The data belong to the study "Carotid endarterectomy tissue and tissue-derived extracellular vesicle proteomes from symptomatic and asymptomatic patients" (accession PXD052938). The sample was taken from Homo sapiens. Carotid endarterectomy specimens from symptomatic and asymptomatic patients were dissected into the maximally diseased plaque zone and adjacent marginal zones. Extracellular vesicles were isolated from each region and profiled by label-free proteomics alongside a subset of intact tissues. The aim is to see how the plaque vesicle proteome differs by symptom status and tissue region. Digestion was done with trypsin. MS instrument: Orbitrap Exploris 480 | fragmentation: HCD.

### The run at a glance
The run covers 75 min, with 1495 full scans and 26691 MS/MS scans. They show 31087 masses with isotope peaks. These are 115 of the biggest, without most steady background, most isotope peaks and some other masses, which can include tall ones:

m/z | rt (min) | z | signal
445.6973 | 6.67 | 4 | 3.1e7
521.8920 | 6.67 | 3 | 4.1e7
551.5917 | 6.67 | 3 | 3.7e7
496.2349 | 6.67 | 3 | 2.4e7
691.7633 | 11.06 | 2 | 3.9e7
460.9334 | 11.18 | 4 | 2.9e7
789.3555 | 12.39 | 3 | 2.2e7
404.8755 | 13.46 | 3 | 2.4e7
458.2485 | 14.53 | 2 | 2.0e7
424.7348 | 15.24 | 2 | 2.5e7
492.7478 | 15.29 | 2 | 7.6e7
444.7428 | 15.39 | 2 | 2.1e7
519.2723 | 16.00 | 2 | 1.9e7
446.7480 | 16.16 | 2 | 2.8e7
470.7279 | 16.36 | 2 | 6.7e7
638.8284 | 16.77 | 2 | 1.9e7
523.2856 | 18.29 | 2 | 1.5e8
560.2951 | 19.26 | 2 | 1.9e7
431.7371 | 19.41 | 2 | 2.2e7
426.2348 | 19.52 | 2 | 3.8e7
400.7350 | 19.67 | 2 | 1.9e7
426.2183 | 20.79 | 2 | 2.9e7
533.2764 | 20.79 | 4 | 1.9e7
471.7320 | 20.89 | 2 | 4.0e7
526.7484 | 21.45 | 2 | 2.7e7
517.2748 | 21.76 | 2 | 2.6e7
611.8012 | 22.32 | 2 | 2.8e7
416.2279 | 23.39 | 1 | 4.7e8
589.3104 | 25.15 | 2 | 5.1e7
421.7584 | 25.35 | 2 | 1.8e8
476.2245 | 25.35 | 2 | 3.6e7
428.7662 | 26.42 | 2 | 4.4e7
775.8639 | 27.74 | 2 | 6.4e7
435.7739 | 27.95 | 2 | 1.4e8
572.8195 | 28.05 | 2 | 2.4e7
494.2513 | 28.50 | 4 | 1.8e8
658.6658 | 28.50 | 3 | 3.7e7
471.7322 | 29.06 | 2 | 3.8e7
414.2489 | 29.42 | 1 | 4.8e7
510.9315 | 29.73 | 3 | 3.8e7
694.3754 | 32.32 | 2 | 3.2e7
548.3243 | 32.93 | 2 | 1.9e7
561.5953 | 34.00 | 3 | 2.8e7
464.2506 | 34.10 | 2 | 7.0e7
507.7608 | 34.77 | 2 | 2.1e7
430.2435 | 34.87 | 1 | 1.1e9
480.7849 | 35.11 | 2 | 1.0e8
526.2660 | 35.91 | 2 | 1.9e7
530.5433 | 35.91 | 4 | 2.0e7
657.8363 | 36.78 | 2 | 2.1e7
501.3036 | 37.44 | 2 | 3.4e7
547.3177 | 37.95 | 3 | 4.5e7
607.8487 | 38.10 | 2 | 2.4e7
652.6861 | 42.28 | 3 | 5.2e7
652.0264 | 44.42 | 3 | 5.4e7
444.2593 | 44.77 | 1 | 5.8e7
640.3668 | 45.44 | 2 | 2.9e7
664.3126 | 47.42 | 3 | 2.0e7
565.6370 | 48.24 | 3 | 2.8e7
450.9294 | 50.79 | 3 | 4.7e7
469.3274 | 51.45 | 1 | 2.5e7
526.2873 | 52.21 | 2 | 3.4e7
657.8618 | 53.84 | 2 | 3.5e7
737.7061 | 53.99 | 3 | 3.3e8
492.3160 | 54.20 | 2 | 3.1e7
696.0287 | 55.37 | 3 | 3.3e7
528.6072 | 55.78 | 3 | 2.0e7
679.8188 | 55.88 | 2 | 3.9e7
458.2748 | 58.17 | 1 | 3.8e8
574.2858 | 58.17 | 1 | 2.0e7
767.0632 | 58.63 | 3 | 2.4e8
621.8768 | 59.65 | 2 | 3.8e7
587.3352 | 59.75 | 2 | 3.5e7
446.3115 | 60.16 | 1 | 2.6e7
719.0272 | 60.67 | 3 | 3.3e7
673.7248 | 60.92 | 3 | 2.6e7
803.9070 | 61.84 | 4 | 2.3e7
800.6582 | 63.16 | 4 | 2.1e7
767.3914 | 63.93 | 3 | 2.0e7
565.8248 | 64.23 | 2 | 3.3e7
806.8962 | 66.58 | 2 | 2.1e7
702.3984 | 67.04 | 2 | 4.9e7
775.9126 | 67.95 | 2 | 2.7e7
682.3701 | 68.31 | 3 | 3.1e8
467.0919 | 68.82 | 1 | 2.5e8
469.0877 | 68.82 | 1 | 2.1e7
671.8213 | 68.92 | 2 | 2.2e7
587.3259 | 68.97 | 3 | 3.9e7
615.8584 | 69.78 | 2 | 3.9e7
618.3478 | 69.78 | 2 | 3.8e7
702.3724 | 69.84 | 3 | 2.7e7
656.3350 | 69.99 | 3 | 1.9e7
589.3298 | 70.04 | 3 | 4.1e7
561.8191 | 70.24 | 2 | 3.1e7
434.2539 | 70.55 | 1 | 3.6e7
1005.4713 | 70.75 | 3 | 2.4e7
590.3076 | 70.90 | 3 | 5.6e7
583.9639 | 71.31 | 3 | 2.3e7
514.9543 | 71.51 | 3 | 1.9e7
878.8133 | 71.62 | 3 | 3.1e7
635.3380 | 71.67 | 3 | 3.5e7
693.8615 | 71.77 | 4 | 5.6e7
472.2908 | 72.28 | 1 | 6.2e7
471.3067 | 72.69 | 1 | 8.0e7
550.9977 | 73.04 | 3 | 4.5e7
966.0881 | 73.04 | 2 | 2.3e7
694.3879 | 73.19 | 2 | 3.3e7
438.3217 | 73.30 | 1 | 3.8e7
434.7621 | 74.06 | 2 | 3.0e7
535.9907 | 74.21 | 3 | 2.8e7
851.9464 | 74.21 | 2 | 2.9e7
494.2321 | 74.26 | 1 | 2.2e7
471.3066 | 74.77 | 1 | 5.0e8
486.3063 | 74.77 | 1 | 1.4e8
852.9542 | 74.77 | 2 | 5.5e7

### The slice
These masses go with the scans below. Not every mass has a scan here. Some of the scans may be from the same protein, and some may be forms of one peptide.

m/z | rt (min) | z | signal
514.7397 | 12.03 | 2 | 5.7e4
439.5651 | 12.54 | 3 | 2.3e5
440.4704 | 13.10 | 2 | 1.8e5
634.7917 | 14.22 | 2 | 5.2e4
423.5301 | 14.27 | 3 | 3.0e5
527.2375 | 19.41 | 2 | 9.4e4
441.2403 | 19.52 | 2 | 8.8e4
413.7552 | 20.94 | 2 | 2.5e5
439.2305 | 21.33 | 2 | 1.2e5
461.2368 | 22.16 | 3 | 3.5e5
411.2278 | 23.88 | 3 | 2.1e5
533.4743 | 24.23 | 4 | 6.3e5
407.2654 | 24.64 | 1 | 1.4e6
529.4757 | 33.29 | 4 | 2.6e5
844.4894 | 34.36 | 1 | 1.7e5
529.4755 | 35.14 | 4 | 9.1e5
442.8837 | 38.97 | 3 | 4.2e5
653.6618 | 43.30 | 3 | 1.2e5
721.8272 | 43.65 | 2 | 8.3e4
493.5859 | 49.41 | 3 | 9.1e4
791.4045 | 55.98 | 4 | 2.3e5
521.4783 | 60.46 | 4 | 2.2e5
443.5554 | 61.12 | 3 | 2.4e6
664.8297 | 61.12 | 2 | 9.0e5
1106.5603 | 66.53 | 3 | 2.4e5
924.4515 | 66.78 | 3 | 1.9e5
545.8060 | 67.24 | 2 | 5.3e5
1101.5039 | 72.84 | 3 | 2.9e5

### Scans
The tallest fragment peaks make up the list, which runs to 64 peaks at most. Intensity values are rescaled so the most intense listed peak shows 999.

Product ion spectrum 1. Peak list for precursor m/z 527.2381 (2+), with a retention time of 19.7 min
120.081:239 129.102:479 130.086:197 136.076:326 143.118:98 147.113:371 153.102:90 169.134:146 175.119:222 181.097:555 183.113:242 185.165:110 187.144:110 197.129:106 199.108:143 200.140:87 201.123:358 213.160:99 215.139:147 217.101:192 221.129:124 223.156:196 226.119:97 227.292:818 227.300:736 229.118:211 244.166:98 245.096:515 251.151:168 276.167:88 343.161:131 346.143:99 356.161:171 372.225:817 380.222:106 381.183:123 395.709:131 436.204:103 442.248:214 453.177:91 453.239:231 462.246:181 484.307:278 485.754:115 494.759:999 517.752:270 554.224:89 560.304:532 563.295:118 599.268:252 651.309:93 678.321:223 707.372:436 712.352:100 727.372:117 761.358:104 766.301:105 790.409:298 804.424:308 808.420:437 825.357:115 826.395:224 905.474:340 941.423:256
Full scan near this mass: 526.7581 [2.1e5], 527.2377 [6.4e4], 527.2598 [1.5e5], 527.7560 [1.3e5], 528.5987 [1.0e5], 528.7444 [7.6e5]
Fragment ions: 201.12 (a2) | 678.32 (y5) | 175.12 (y1) | 229.12 (b2) | 462.25 (y3) | 563.30 (y4) | 825.36 (y6) | 761.36 (y6-CH4SO) | 276.17 (y2)
ID: EVM(+15.99)DTWTR (prob. 0.90)
Protein: Glutamyl aminopeptidase (ENPEP, Q07075)
Likely also present: LDNIYSSDK, charge 2, m/z 527.76; its peaks: 147.11 (y1) | 343.16 (b3) | 436.20 (y4) | 599.27 (y5) | 712.35 (y6) | 826.40 (y7) | 941.42 (y8)

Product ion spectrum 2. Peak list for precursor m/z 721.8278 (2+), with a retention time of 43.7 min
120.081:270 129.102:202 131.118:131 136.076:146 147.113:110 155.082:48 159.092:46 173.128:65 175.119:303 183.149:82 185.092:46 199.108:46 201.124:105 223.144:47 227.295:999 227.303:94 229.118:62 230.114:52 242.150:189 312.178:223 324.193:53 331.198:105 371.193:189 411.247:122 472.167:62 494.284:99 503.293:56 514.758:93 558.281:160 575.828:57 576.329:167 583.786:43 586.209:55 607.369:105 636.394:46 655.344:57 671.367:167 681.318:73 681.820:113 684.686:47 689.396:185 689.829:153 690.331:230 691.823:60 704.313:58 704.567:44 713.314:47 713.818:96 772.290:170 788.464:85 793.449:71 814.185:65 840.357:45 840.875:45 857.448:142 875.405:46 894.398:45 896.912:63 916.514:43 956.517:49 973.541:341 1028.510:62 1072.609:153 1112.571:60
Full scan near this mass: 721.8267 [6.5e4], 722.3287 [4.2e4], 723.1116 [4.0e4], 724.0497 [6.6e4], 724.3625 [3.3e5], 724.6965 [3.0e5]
Fragment ions: 175.12 (y1) | 690.33 (precursor-CH4SO^2 isotope) | 312.18 (y2) | 772.29 (b7) | 671.37 (y5) | 558.28 (y4) | 689.83 (precursor-CH4SO^2) | 857.45 (y6) | 411.25 (y3) | 607.37 (y5-CH4SO) | 494.28 (y4-CH4SO) | 514.76 (y8^2) | 793.45 (y6-CH4SO) | 1028.51 (y8) | 472.17 (b5) | 586.21 (b6) | 713.31 (precursor-NH3^2) | 185.09 (a2) | 159.09 (Imm-W)
ID: (-17.03)-QTSDGNWLM(+15.99)VHR (prob. 0.99)
Protein: Copine-3 (CPNE3, O75131)

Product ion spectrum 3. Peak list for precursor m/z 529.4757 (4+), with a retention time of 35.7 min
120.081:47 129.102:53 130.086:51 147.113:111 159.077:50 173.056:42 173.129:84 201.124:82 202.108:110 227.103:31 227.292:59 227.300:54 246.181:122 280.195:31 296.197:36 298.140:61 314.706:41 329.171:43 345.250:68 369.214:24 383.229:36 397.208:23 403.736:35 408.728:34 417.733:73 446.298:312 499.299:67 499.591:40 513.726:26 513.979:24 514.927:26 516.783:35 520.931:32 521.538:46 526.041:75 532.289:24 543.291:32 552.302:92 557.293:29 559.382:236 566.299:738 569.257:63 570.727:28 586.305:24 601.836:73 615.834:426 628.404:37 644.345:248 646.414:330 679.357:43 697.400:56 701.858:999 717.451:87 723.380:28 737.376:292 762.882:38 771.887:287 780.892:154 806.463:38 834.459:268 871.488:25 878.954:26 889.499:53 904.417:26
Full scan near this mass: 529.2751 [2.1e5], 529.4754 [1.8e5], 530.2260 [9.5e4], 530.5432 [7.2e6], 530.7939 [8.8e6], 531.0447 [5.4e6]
Fragment ions: 147.11 (y1) | 129.10 (y1-H2O) | 130.09 (y1-NH3) | 120.08 (Imm-F) | 679.36 (y5) | 570.73 (b10-H2O^2) | 532.29 (y4)
ID: PSQM(+15.99)EHAMETMM(+15.99)FTFHK (prob. 0.10); or PSQM(+15.99)EHAMETM(+15.99)MFTFHK (prob. 0.10); or PSQMEHAMETM(+15.99)M(+15.99)FTFHK (prob. 0.10); or PSQMEHAM(+15.99)ETMM(+15.99)FTFHK (prob. 0.10)
Protein: Protein S100-A10 (S100A10, P60903), if the peptide is right

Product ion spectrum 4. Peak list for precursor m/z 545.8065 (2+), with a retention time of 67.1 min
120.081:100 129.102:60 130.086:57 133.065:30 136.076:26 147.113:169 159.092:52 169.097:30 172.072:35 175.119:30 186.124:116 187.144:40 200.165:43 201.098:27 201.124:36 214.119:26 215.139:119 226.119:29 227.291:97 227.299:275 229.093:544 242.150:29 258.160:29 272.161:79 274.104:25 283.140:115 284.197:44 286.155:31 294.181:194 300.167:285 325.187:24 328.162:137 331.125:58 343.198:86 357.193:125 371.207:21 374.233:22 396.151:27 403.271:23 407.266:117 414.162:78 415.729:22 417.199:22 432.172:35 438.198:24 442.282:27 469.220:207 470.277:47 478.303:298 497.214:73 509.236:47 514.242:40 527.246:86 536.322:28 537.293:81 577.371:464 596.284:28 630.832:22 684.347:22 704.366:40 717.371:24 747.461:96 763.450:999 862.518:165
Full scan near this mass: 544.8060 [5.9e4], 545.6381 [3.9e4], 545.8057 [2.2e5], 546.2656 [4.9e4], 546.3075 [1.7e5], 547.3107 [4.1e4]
Fragment ions: 763.45 (y6) | 229.09 (b3) | 577.37 (y5) | 478.30 (y4) | 300.17 (a4) | 294.18 (y2) | 147.11 (y1) | 862.52 (y7) | 328.16 (b4) | 357.19 (int(WVA)) | 407.27 (y3) | 186.12 (int(NV-CO)) | 120.08 (Imm-F) | 537.29 (precursor-NH3^2) | 497.21 (b5-NH3) | 129.10 (y1-H2O) | 130.09 (y1-NH3) | 159.09 (Imm-W) | 470.28 (int(WVAL)) | 284.20 (int(VAL)) | 514.24 (b5) | 172.07 (int(GN)) | 286.16 (int(VW)) | 258.16 (int(VW-CO)) | 596.28 (b6-NH3) | 201.10 (a3) | 214.12 (int(NV)) | 684.35 (b7)
ID: GGNVWVALFK (prob. 0.99)
Protein: Collagen alpha-1(VIII) chain (COL8A1, P27658)

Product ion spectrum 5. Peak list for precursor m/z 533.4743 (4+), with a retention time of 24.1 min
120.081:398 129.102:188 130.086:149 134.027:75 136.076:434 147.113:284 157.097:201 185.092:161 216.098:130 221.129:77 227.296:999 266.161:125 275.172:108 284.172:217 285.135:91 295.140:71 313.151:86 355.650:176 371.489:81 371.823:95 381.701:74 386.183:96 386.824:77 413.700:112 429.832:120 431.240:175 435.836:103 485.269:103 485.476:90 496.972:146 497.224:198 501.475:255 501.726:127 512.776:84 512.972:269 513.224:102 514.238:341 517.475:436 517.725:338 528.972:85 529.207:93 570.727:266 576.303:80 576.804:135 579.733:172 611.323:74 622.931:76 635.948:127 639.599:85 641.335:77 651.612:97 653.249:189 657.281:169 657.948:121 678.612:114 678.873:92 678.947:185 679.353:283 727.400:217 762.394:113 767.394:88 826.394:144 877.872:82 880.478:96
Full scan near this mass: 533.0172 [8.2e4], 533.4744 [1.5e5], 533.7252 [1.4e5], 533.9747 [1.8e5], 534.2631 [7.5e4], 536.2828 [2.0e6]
Fragment ions: 517.48 (precursor-CH4SO^4) | 120.08 (Imm-F) | 517.73 (precursor-CH4SO^4 isotope) | 147.11 (y1) | 679.35 (y5) | 284.17 (y2) | 157.10 (a2) | 653.25 (b11^2) | 129.10 (y1-H2O) | 678.95 (y16^3 isotope) | 355.65 (b6^2) | 431.24 (y3) | 185.09 (b2) | 130.09 (y1-NH3) | 826.39 (y6) | 266.16 (y2-H2O) | 678.61 (y16^3) | 762.39 (y6-CH4SO) | 413.70 (y6^2) | 386.18 (int(TFH)) | 313.15 (b3) | 528.97 (precursor-H2O^4) | 381.70 (y6-CH4SO^2) | 295.14 (b3-H2O)
ID: PSQMEHAMETM(+31.99)M(+15.99)FTFHK (prob. 0.80); or PSQMEHAM(+15.99)ETMM(+31.99)FTFHK (prob. 0.05)
Protein: Protein S100-A10 (S100A10, P60903)

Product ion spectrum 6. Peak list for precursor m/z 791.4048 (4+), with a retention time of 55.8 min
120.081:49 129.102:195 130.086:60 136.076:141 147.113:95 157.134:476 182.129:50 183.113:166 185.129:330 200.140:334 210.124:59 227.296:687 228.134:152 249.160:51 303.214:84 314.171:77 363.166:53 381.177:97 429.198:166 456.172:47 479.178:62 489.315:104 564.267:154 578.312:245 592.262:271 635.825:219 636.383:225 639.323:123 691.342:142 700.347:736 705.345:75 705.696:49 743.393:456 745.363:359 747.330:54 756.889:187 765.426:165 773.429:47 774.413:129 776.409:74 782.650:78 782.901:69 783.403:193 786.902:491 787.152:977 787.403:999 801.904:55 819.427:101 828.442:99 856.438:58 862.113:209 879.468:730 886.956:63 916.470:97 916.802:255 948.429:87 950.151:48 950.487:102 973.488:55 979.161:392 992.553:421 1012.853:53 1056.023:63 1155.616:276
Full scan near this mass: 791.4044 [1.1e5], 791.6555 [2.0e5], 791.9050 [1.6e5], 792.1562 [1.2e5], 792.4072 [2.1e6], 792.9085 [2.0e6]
Fragment ions: 787.40 (precursor-NH3^4 isotope) | 787.15 (precursor-NH3^4) | 786.90 (precursor-H2O^4) | 743.39 (y7) | 979.16 (y27^3) | 745.36 (y14^2) | 200.14 (a2) | 916.80 (y25^3 isotope) | 862.11 (y24^3) | 129.10 (y1-H2O) | 228.13 (b2) | 136.08 (Imm-Y) | 639.32 (y12^2) | 950.49 (y26^3 isotope) | 819.43 (y23^3) | 828.44 (b15-H2O^2) | 916.47 (y25^3) | 147.11 (y1) | 776.41 (y22^3) | 1056.02 (b20-H2O^2) | 886.96 (y17^2) | 130.09 (y1-NH3) | 210.12 (b2-H2O) | 801.90 (y15^2) | 705.70 (y20^3) | 950.15 (y26^3) | 456.17 (int(PDGGE))
ID: QVSTYQEVIRGEGILPDGGEYKPPSDSLK (prob. 0.90)
Protein: Epsilon-sarcoglycan (SGCE, O43556)

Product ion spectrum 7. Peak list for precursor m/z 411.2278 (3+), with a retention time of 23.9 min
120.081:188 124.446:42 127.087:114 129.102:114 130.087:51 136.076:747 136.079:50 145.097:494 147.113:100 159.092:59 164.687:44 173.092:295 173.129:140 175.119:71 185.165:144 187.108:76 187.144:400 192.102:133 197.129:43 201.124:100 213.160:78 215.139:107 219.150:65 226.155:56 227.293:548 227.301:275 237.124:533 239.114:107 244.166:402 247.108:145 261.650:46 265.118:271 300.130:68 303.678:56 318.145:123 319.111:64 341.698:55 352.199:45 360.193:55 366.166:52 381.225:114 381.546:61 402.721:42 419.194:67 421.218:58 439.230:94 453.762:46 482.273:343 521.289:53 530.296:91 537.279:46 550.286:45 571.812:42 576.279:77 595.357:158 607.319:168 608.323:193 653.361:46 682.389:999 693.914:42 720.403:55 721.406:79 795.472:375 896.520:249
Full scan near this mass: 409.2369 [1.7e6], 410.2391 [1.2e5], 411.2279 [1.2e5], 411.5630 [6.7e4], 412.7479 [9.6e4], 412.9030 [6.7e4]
Fragment ions: 682.39 (y6) | 136.08 (Imm-Y) | 237.12 (int(TY-CO)) | 145.10 (a2) | 244.17 (y2) | 187.14 (int(TI-CO)) | 795.47 (y7) | 482.27 (y4) | 173.09 (b2) | 265.12 (int(TY)) | 896.52 (y8) | 595.36 (y5) | 247.11 (int(TY-H2O)) | 173.13 (int(IS-CO)) | 318.15 (b3-H2O) | 129.10 (y1-H2O) | 381.23 (y3) | 215.14 (int(TI)) | 239.11 (int(TH)) | 147.11 (y1) | 201.12 (int(IS)) | 439.23 (int(SITH)) | 530.30 (y9^2) | 419.19 (b4-H2O) | 226.16 (y2-H2O) | 341.70 (y6^2) | 521.29 (y9-H2O^2) | 366.17 (int(TYT)) | 130.09 (y1-NH3) | 352.20 (int(ITH)) | 550.29 (b5) | 197.13 (int(TI-H2O)) | 571.81 (y10-H2O^2)
ID: ATYTISITHPK (prob. 0.99)
Protein: Glutamyl aminopeptidase (ENPEP, Q07075)

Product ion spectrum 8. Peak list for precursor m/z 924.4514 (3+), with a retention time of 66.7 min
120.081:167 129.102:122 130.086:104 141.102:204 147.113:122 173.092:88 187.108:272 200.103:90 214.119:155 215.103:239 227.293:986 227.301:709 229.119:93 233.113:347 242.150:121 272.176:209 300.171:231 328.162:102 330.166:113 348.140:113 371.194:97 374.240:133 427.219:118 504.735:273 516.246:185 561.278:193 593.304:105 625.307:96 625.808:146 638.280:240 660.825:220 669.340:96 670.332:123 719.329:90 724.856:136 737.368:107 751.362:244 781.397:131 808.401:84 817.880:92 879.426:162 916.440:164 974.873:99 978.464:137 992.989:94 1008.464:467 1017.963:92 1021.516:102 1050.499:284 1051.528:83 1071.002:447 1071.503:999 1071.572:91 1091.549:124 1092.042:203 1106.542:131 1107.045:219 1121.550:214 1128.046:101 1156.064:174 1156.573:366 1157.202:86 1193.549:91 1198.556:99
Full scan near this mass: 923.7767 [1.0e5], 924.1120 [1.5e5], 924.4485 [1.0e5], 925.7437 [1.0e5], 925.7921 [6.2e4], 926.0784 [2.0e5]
Fragment ions: 1008.46 (b8) | 1156.57 (b19^2 isotope) | 233.11 (y2) | 504.74 (b8^2) | 751.36 (b6) | 638.28 (b5) | 215.10 (y2-H2O) | 660.83 (b11^2) | 1121.55 (b9) | 1092.04 (b18^2) | 561.28 (b9^2) | 1156.06 (b19^2) | 879.43 (b7) | 625.81 (b10^2 isotope) | 724.86 (b12^2) | 781.40 (b13^2) | 348.14 (y3) | 328.16 (int(QAQ)) | 371.19 (int(EIQ)) | 625.31 (b10^2) | 1193.55 (y10-NH3)
ID: LHEEEIQELQAQIQEQHVQIDVD (prob. 0.99)
Protein: Vimentin (VIM, P08670)

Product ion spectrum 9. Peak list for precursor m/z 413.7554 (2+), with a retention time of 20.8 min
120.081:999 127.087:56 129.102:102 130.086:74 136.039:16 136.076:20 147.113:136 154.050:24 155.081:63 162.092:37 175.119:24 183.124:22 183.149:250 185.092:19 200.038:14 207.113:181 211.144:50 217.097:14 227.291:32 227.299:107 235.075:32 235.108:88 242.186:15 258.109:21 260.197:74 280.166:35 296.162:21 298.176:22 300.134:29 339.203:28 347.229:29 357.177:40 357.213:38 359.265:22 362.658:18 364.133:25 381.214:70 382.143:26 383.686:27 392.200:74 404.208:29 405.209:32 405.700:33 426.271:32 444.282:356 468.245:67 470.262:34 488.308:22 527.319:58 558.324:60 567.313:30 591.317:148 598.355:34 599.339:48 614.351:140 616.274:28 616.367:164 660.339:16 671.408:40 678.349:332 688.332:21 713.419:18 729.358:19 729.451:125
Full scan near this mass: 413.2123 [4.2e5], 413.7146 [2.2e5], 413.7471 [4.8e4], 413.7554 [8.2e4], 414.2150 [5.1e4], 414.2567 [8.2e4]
Fragment ions: 183.15 (a2) | 616.37 (y5) | 147.11 (y1) | 729.45 (y6) | 129.10 (y1-H2O) | 260.20 (y2) | 130.09 (y1-NH3) | 468.25 (b4) | 211.14 (b2) | 599.34 (y5-NH3) | 357.18 (int(QEV)) | 470.26 (int(IQEV)) | 598.36 (y5-H2O) | 567.31 (b5) | 339.20 (b3) | 359.27 (y3) | 488.31 (y4) | 242.19 (y2-H2O)
ID: PIQEVLK (prob. 0.90)
Likely also present: FSM(+15.99)PSLK, charge 2, m/z 413.21; its peaks: 235.11 (b2) | 347.23 (y3) | 382.14 (b3) | 444.28 (y4) | 591.32 (y5) | 678.35 (y6)

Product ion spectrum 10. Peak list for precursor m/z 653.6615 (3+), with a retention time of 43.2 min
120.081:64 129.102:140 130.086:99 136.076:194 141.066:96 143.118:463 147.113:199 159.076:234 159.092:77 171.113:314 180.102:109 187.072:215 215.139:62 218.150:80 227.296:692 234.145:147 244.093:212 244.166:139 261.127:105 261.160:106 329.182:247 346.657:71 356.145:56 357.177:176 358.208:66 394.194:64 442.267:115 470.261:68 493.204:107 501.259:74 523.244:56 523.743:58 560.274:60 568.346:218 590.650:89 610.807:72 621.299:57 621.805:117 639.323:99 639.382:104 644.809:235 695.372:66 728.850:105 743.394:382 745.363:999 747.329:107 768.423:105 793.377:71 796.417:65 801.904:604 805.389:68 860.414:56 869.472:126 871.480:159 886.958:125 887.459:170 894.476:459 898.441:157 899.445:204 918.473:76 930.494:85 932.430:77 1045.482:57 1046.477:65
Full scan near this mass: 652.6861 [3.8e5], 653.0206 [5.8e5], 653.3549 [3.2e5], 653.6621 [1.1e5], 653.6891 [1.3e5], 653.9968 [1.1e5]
Compared with scan 6, this peptide measures about 1203.63 Da lighter. Recurring here: that scan's y1, y7, y12^2, y14^2, y15^2 and y17^2.
Fragment ions: 745.36 (y14^2) | 801.90 (y15^2) | 743.39 (y7) | 329.18 (a4) | 159.08 (a2) | 187.07 (b2) | 244.09 (b3) | 147.11 (y1) | 136.08 (Imm-Y) | 357.18 (b4) | 887.46 (y17^2 isotope) | 129.10 (y1-H2O) | 886.96 (y17^2) | 442.27 (a5) | 639.32 (y12^2) | 130.09 (y1-NH3) | 610.81 (y11^2) | 470.26 (b5)
ID: GEGILPDGGEYKPPSDSLK (prob. 0.99)
Protein: Epsilon-sarcoglycan (SGCE, O43556)
Likely also present: VAPEEHPTLLTEAPLNPK, charge 3, m/z 652.69; its peaks: 171.11 (b2) | 244.17 (y2) | 358.21 (y3) | 568.35 (y5) | 639.38 (y6) | 768.42 (y7) | 869.47 (y8)

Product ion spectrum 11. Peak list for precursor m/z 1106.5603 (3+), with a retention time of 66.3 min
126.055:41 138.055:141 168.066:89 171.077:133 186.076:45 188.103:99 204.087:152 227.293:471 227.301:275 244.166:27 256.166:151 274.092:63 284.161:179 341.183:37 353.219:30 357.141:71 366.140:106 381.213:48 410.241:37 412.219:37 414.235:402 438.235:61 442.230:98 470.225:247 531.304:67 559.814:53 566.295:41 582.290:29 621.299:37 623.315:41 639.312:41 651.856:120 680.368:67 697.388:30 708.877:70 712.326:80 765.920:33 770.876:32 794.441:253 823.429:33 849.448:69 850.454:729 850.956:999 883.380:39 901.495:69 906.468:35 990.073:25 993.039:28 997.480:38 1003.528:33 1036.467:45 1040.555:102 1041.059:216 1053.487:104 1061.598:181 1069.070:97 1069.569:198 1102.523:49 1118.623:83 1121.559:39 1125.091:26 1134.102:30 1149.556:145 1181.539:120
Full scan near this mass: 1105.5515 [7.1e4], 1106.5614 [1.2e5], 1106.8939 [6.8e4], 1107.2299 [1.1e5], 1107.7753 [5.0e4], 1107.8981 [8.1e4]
Fragment ions: 850.96 (y19^2 isotope) | 850.45 (y19^2) | 414.24 (y4) | 794.44 (y8) | 470.23 (b5) | 1041.06 (y23^2 isotope) | 1069.57 (y24^2 isotope) | 1061.60 (y11) | 284.16 (y3-NH3) | 171.08 (int(P(+15.99)G)) | 651.86 (y14^2) | 1181.54 (b12) | 1053.49 (b11) | 1040.56 (y23^2) | 442.23 (a5) | 1069.07 (y24^2) | 1118.62 (y12) | 357.14 (b4) | 708.88 (y16^2) | 531.30 (y11^2) | 680.37 (y15^2) | 559.81 (y12^2) | 381.21 (int(PP(+15.99)GI)) | 1036.47 (b11-NH3) | 883.38 (b9) | 341.18 (int(GIP(+15.99)G)) | 697.39 (y7) | 244.17 (y2)
ID: GEP(+15.99)GIP(+15.99)GDQGLQGPP(+15.99)GIP(+15.99)GIGGPSGPIGPP(+15.99)GIP(+15.99)GPK (prob. 0.35)
Protein: Collagen alpha-1(VIII) chain (COL8A1, P27658), if the peptide is right

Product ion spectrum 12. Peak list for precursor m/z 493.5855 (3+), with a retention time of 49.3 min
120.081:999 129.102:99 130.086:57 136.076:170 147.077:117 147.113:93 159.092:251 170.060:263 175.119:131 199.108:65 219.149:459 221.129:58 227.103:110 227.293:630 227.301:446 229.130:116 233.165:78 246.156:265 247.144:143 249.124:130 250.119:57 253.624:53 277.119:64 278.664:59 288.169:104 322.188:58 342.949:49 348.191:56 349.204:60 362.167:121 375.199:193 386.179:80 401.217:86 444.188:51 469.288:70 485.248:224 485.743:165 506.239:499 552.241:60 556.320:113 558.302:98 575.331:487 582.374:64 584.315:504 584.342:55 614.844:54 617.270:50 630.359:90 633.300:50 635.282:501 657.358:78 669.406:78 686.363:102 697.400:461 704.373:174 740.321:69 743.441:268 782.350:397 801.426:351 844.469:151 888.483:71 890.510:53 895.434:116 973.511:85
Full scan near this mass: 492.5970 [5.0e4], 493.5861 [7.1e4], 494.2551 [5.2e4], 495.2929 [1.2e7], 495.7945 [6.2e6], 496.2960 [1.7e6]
Fragment ions: 120.08 (Imm-F) | 584.32 (b5) | 635.28 (y5) | 506.24 (y4) | 697.40 (b6) | 782.35 (y6) | 246.16 (y2) | 485.25 (b4) | 375.20 (y3) | 844.47 (b7) | 175.12 (y1) | 249.12 (int(FE-CO)) | 229.13 (y2-NH3) | 895.43 (y7) | 556.32 (a5) | 973.51 (b8) | 386.18 (b3) | 669.41 (a6) | 469.29 (int(NRVV)) | 277.12 (int(FE)) | 349.20 (b6^2) | 253.62 (y4^2) | 617.27 (y5-H2O)
ID: DNRVVLFEMEAR (prob. 0.99)
Protein: Copine-3 (CPNE3, O75131)

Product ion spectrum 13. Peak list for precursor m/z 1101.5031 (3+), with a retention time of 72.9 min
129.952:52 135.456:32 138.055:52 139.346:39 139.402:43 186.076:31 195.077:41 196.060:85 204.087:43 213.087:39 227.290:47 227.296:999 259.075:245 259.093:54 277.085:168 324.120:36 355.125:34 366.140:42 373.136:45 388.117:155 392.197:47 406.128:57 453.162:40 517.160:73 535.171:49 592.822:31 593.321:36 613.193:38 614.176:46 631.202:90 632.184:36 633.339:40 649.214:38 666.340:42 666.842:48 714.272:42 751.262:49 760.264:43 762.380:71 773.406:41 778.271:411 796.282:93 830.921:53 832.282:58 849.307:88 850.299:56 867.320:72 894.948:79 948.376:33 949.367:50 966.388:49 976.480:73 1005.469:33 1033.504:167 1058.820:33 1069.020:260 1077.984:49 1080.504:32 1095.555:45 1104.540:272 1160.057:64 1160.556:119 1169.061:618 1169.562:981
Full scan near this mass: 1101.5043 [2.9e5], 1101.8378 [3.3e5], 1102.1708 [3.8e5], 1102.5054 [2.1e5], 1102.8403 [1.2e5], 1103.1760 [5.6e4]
Fragment ions: 1169.56 (y20^2 isotope) | 1169.06 (y20^2) | 778.27 (b6-H2O) | 1104.54 (y19^2) | 1069.02 (y18^2) | 259.08 (b2-H2O) | 277.09 (b2) | 1033.50 (y17^2) | 388.12 (b3-H2O) | 1160.56 (y20-NH3^2) | 796.28 (b6) | 631.20 (b5-H2O) | 849.31 (b7-H2O) | 894.95 (y15^2) | 517.16 (b4-H2O) | 976.48 (y16^2) | 867.32 (b7) | 762.38 (y6) | 1160.06 (y20-H2O^2) | 406.13 (b3) | 850.30 (b7-NH3) | 259.09 (int(EE)) | 830.92 (y14^2) | 949.37 (b8-NH3) | 966.39 (b8) | 535.17 (b4) | 666.84 (y11^2 isotope) | 392.20 (y3) | 373.14 (int(EEN)) | 666.34 (y11^2) | 773.41 (y13^2) | 633.34 (y5) | 213.09 (b2-CH4SO) | 649.21 (b5) | 632.18 (b5-NH3) | 355.13 (int(EEN-H2O)) | 1005.47 (y8) | 948.38 (b8-H2O)
ID: EM(+15.99)EENFAVEAANYQDTIGRLQDEIQNMK (prob. 0.99)
Protein: Vimentin (VIM, P08670)

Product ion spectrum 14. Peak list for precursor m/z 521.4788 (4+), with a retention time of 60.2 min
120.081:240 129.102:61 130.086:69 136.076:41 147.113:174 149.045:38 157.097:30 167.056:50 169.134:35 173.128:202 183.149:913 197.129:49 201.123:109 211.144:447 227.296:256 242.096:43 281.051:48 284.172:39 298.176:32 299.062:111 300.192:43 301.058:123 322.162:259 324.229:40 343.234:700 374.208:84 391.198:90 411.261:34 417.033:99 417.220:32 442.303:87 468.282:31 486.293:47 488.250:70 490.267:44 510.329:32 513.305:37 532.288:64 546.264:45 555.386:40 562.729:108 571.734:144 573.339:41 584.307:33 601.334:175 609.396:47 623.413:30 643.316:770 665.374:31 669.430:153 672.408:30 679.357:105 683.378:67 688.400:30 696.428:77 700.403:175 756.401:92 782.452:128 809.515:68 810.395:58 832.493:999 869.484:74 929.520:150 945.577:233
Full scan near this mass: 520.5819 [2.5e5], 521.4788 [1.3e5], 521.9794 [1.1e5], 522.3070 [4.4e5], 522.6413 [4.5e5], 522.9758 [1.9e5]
Fragment ions: 120.08 (Imm-F) | 147.11 (y1) | 571.73 (b10^2) | 562.73 (b10-H2O^2) | 679.36 (y5) | 130.09 (y1-NH3) | 532.29 (y4) | 129.10 (y1-H2O) | 810.40 (y6) | 284.17 (y2) | 157.10 (a2)
ID: PSQMEHAMETMMFTFHK (prob. 0.90)
Protein: Protein S100-A10 (S100A10, P60903)
Likely also present: SIVVSPILIPENQR, charge 3, m/z 522.31; its peaks: 201.12 (b2) | 300.19 (b3) | 417.22 (y3) | 486.29 (b5) | 546.26 (y4) | 643.32 (y5) | 696.43 (b7) | 756.40 (y6) | 809.52 (b8) | 869.48 (y7)

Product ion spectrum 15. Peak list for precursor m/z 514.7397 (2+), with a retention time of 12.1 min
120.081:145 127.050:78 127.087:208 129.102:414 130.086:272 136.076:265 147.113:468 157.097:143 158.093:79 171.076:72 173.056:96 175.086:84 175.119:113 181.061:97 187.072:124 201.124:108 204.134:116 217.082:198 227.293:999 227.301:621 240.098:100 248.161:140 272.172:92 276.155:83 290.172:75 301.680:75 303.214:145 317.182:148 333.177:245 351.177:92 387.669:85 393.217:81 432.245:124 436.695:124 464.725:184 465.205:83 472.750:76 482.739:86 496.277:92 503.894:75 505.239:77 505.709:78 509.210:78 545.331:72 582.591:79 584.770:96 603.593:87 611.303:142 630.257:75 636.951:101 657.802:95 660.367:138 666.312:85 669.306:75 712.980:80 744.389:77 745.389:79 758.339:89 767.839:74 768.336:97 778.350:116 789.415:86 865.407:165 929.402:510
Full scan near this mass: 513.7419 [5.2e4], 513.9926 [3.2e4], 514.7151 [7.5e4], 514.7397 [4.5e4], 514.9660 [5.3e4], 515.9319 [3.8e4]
Fragment ions: 929.40 (y8) | 147.11 (y1) | 129.10 (a2) | 130.09 (y1-NH3) | 865.41 (y8-CH4SO) | 120.08 (Imm-F) | 157.10 (b2) | 611.30 (y5) | 248.16 (y2) | 436.70 (y7^2) | 496.28 (y4) | 758.34 (y6) | 482.74 (precursor-CH4SO^2) | 465.21 (y8^2)
ID: VGNM(+15.99)DTFTK (prob. 0.99)
Protein: Toll-like receptor 2 (TLR2, O60603)

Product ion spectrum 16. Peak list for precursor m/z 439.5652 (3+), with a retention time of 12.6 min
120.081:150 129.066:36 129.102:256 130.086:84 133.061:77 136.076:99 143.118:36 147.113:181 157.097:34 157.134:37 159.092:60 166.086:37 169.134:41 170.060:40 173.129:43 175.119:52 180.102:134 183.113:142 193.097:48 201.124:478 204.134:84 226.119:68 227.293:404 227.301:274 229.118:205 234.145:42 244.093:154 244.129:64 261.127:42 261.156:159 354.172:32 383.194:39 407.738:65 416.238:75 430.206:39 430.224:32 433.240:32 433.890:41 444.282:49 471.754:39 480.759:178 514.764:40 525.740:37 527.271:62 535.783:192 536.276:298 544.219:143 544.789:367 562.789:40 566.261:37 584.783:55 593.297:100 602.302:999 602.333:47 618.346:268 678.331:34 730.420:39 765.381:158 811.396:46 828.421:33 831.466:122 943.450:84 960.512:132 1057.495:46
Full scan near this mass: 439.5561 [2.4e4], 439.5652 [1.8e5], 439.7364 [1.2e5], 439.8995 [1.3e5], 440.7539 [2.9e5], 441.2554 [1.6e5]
Fragment ions: 602.30 (y10^2) | 201.12 (a2) | 544.79 (y9^2) | 536.28 (y9-NH3^2) | 129.10 (y1-H2O) | 229.12 (b2) | 535.78 (y9-H2O^2) | 147.11 (y1) | 480.76 (y8^2) | 261.16 (y2) | 244.09 (int(DQ)) | 960.51 (y8) | 831.47 (y7) | 593.30 (y10-H2O^2) | 130.09 (y1-NH3) | 416.24 (y7^2) | 244.13 (y2-NH3) | 433.89 (precursor-NH3^3) | 471.75 (y8-H2O^2) | 730.42 (y6)
ID: LDQETLRAENK (prob. 0.99)
Protein: Ras-related protein Rab-32 (RAB32, Q13637)

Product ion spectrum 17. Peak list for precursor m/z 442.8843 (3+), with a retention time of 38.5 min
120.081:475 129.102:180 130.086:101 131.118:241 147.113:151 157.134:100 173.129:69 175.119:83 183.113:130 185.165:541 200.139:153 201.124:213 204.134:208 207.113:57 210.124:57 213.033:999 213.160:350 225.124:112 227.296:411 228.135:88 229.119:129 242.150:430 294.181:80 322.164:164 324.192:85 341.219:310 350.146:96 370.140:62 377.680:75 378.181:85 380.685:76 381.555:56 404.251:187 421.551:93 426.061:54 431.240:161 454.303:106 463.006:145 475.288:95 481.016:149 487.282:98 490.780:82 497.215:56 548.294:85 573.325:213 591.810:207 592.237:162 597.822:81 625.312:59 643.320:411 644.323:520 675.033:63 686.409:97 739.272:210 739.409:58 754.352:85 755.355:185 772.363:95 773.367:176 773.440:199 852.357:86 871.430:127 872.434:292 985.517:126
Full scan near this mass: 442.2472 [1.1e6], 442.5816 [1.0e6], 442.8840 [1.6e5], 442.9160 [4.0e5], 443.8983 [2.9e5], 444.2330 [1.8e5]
Fragment ions: 739.27 (b6) | 204.13 (y2) | 404.25 (y4) | 129.10 (y1-H2O) | 592.24 (b5) | 147.11 (y1) | 130.09 (y1-NH3) | 475.29 (y5) | 421.55 (precursor-CH4SO^3) | 852.36 (b7) | 370.14 (b6^2)
ID: ED(-18.01)LHDM(+15.99)LASLGK (prob. 0.15); or EDLHD(-18.01)M(+15.99)LASLGK (prob. 0.15); or E(-18.01)DLHDM(+15.99)LASLGK (prob. 0.10)
Protein: Myosin regulatory light polypeptide 9 (MYL9, P24844) (or a close relative), if the peptide is right

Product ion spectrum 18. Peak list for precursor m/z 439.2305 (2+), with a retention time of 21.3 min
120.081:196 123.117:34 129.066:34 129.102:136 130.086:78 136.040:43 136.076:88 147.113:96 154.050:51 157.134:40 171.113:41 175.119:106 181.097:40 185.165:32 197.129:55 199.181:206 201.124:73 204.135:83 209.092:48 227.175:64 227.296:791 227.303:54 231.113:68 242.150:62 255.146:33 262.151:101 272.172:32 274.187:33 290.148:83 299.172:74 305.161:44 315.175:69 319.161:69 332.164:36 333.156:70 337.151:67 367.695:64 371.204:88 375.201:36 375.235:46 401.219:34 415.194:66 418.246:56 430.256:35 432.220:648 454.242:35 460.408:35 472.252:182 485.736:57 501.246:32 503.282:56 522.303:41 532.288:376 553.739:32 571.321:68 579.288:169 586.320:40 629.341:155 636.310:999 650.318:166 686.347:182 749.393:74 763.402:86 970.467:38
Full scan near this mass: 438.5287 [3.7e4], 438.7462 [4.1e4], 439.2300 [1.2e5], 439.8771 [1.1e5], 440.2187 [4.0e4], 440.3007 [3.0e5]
Fragment ions: 636.31 (y6) | 432.22 (y4) | 120.08 (Imm-F) | 579.29 (y5) | 175.12 (y1) | 262.15 (y2) | 290.15 (y5^2) | 299.17 (b4) | 749.39 (y7) | 415.19 (y4-NH3) | 242.15 (b3) | 375.20 (y7^2) | 129.07 (b2)
ID: GAIGFP(+15.99)GSR (prob. 0.75)
Protein: Macrophage scavenger receptor types I and II (MSR1, P21757), if the peptide is right

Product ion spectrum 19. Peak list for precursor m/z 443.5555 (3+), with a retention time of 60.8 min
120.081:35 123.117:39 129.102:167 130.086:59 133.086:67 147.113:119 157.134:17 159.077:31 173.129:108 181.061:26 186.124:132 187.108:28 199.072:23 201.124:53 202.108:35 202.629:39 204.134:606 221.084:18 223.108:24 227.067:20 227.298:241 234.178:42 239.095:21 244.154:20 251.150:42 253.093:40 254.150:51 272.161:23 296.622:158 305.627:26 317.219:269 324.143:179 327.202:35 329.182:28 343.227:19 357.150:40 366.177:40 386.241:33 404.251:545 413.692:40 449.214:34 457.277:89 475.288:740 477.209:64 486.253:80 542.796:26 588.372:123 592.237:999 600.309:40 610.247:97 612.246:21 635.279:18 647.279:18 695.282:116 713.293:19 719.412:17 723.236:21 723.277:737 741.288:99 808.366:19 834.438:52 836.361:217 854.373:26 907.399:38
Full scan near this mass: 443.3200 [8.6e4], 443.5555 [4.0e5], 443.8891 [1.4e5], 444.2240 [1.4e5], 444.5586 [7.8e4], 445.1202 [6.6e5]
Fragment ions: 592.24 (b5-H2O) | 475.29 (y5) | 723.28 (b6-H2O) | 204.13 (y2) | 404.25 (y4) | 317.22 (y3) | 836.36 (b7-H2O) | 129.10 (y1-H2O) | 296.62 (b5-H2O^2) | 186.12 (y2-H2O) | 588.37 (y6) | 147.11 (y1) | 173.13 (int(SL-CO)) | 741.29 (b6) | 610.25 (b5) | 457.28 (y5-H2O) | 486.25 (y9^2) | 477.21 (b4-H2O) | 130.09 (y1-NH3) | 201.12 (int(SL)) | 834.44 (y8) | 254.15 (int(LAS-H2O)) | 251.15 (int(LH)) | 253.09 (int(HD)) | 366.18 (int(DLH)) | 600.31 (y11^2) | 202.63 (y4^2) | 907.40 (b8-H2O) | 386.24 (y4-H2O) | 159.08 (int(AS)) | 329.18 (int(ASLG)) | 187.11 (y2-NH3) | 542.80 (y10^2) | 305.63 (b5^2) | 854.37 (b7) | 272.16 (int(LAS)) | 227.07 (b2-H2O) | 713.29 (a6) | 719.41 (y7)
ID: EDLHDMLASLGK (prob. 0.99)
Protein: Myosin regulatory light polypeptide 9 (MYL9, P24844) (or a close relative)

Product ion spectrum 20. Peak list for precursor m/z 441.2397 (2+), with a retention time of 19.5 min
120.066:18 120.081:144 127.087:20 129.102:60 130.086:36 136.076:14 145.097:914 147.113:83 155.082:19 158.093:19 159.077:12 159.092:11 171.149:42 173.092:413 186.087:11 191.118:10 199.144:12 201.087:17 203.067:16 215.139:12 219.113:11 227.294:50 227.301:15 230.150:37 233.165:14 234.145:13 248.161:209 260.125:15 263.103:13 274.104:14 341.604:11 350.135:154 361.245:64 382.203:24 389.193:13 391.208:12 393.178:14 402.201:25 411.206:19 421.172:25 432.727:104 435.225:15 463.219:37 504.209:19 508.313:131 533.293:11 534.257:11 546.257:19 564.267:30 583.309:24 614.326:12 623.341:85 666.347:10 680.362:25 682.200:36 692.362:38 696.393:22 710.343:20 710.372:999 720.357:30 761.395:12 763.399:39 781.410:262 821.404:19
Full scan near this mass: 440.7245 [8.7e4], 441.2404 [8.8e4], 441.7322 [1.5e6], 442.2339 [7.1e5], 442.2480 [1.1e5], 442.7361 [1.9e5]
Fragment ions: 120.08 (Imm-F) | 432.73 (precursor-NH3^2) | 147.11 (y1) | 129.10 (y1-H2O) | 130.09 (y1-NH3) | 583.31 (y5) | 696.39 (y6) | 158.09 (a2) | 234.15 (y2) | 186.09 (b2)
ID: NAITTFSK (prob. 0.90)
Protein: Toll-like receptor 2 (TLR2, O60603)
Likely also present: TASDFITK, charge 2, m/z 441.73; its peaks: 173.09 (b2) | 248.16 (y2) | 260.13 (b3) | 361.25 (y3) | 508.31 (y4) | 623.34 (y5) | 710.37 (y6) | 781.41 (y7)

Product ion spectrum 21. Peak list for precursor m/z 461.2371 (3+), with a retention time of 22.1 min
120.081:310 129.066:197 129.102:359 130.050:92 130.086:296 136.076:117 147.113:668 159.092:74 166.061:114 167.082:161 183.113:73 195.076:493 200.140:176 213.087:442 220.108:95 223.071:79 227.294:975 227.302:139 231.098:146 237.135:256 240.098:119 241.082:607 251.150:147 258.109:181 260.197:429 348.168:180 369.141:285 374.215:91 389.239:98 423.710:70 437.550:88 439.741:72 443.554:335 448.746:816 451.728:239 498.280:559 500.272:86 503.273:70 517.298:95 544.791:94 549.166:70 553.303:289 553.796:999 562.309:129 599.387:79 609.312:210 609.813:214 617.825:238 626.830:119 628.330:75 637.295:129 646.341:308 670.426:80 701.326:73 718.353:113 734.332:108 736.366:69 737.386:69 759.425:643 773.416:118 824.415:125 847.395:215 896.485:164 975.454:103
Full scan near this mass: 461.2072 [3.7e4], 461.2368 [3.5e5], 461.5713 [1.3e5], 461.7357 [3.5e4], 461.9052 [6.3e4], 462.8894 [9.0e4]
Fragment ions: 553.80 (y9-NH3^2) | 448.75 (y7^2) | 147.11 (y1) | 759.43 (y6) | 241.08 (b2-H2O) | 498.28 (y8^2) | 260.20 (y2) | 129.10 (y1-H2O) | 646.34 (y5) | 130.09 (y1-NH3) | 553.30 (y9-H2O^2) | 369.14 (b3-H2O) | 237.14 (int(VH)) | 617.83 (y10-H2O^2) | 847.40 (b7-H2O) | 258.11 (int(EQ)) | 896.49 (y7) | 251.15 (int(HL)) | 231.10 (a2) | 562.31 (y9^2) | 240.10 (int(EQ-H2O)) | 626.83 (y10^2) | 718.35 (b6-H2O) | 975.45 (b8-H2O) | 389.24 (y3) | 517.30 (y4) | 500.27 (y4-NH3) | 628.33 (y5-H2O) | 439.74 (y7-H2O^2) | 736.37 (b6)
ID: EEQVHLEQEIK (prob. 0.99)
Protein: Macrophage scavenger receptor types I and II (MSR1, P21757)

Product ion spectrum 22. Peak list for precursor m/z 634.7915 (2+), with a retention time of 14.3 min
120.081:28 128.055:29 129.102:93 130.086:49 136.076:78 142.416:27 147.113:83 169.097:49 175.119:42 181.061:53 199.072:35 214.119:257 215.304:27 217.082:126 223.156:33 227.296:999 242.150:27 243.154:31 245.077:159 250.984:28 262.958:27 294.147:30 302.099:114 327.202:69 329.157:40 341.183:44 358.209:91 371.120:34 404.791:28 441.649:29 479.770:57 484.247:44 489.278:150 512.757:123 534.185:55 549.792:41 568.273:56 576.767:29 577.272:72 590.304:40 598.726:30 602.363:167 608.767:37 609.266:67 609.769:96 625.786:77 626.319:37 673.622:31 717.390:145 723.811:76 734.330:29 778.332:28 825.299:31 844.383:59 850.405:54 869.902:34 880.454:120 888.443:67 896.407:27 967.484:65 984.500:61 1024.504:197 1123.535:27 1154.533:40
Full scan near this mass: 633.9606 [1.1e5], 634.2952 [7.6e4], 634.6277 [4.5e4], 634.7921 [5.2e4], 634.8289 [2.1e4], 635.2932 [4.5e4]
Fragment ions: 1024.50 (y9) | 602.36 (y5) | 245.08 (b2) | 489.28 (y4) | 717.39 (y6) | 217.08 (a2) | 512.76 (y9^2) | 880.45 (y7) | 302.10 (b3) | 129.10 (y1-H2O) | 147.11 (y1) | 136.08 (Imm-Y) | 625.79 (precursor-H2O^2) | 577.27 (y10^2) | 967.48 (y8) | 568.27 (y10-H2O^2) | 534.19 (b5-H2O) | 130.09 (y1-NH3) | 484.25 (y8^2) | 371.12 (b4-H2O)
ID: DEGSYDLGERK (prob. 0.99)
Protein: Syndecan-2 (SDC2, P34741)

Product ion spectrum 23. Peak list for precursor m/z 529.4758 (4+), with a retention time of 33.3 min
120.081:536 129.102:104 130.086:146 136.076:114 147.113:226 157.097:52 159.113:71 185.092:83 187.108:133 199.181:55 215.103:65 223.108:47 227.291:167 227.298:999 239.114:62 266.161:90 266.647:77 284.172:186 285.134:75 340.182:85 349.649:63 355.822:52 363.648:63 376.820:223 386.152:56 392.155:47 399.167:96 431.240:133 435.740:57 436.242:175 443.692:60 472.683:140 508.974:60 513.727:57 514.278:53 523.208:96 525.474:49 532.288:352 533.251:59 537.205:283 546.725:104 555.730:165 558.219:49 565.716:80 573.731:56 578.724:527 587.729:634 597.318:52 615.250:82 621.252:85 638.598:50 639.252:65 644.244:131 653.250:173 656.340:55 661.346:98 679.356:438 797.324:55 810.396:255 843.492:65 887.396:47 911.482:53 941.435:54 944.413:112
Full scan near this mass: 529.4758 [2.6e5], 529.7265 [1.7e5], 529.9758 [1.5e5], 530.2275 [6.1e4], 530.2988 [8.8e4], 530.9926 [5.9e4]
Against scan 14, this peptide measures about 31.99 Da heavier. The peaks in common include scan 14's y1, y2, y4, y5 and y6. Shifted by that mass, divided by the ion's charge: scan 14's b10^2 to 587.73.
Fragment ions: 587.73 (b10^2) | 120.08 (Imm-F) | 578.72 (b10-H2O^2) | 679.36 (y5) | 532.29 (y4) | 537.21 (b9^2) | 810.40 (y6) | 147.11 (y1) | 284.17 (y2) | 653.25 (b11^2) | 130.09 (y1-NH3) | 472.68 (b8^2) | 431.24 (y3) | 644.24 (b11-H2O^2) | 129.10 (y1-H2O) | 661.35 (y5-H2O) | 399.17 (b7^2) | 266.16 (y2-H2O) | 340.18 (y5^2) | 185.09 (b2) | 266.65 (y4^2) | 285.13 (int(FH)) | 363.65 (b6^2) | 533.25 (int(FTFH)) | 797.32 (b7) | 941.44 (y7) | 514.28 (y4-H2O) | 157.10 (a2)
ID: PSQM(+15.99)EHAM(+15.99)ETMMFTFHK (prob. 0.99)
Protein: Protein S100-A10 (S100A10, P60903)

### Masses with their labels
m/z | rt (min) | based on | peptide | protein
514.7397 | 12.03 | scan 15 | VGNM(+15.99)DTFTK | TLR2
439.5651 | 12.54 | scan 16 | LDQETLRAENK | RAB32
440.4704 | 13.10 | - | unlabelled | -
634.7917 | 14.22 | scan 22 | DEGSYDLGERK | SDC2
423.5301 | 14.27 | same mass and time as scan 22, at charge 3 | DEGSYDLGERK | SDC2
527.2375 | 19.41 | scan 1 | EVM(+15.99)DTWTR | ENPEP
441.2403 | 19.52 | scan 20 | NAITTFSK | TLR2
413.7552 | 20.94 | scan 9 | PIQEVLK | -
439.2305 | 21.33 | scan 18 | GAIGFP(+15.99)GSR (uncertain) | MSR1, if the peptide is right
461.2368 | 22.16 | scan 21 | EEQVHLEQEIK | MSR1
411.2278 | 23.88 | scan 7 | ATYTISITHPK | ENPEP
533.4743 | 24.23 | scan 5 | PSQMEHAMETM(+31.99)M(+15.99)FTFHK (site uncertain) | S100A10
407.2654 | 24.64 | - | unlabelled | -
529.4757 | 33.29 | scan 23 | PSQM(+15.99)EHAM(+15.99)ETMMFTFHK | S100A10
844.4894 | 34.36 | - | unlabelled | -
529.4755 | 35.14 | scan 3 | PSQM(+15.99)EHAMETMM(+15.99)FTFHK (only a guess) | S100A10, if the peptide is right
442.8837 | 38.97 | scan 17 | ED(-18.01)LHDM(+15.99)LASLGK (only a guess) | MYL9 (or a close relative), if the peptide is right
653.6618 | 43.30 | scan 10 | GEGILPDGGEYKPPSDSLK | SGCE
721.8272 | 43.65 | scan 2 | (-17.03)-QTSDGNWLM(+15.99)VHR | CPNE3
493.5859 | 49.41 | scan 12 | DNRVVLFEMEAR | CPNE3
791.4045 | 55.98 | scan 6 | QVSTYQEVIRGEGILPDGGEYKPPSDSLK | SGCE
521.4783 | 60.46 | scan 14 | PSQMEHAMETMMFTFHK | S100A10
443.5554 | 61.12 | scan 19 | EDLHDMLASLGK | MYL9 (or a close relative)
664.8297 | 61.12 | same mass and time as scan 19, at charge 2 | EDLHDMLASLGK | MYL9 (or a close relative)
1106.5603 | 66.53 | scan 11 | GEP(+15.99)GIP(+15.99)GDQGLQGPP(+15.99)GIP(+15.99)GIGGPSGPIGPP(+15.99)GIP(+15.99)GPK (only a guess) | COL8A1, if the peptide is right
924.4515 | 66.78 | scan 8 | LHEEEIQELQAQIQEQHVQIDVD | VIM
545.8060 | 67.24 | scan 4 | GGNVWVALFK | COL8A1
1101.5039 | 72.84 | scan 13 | EM(+15.99)EENFAVEAANYQDTIGRLQDEIQNMK | VIM

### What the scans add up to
- Scans 1 and 7: 2 peptides of Glutamyl aminopeptidase (ENPEP, Q07075). These scans cover residues 241-251 and 533-540 of its 957 residues.
- Scans 2 and 12: 2 peptides of Copine-3 (CPNE3, O75131). These scans cover residues 137-148 and 168-179 of its 537 residues.
- Scans 6 and 10: 2 peptides of Epsilon-sarcoglycan (SGCE, O43556). These scans cover residues 281-309 of its 437 residues.
- Scans 8 and 13: 2 peptides of Vimentin (VIM, P08670). These scans cover residues 237-259 and 346-373 of its 466 residues.
- Scans 15 and 20: 2 peptides of Toll-like receptor 2 (TLR2, O60603). These scans cover residues 156-164 and 509-516 of its 784 residues.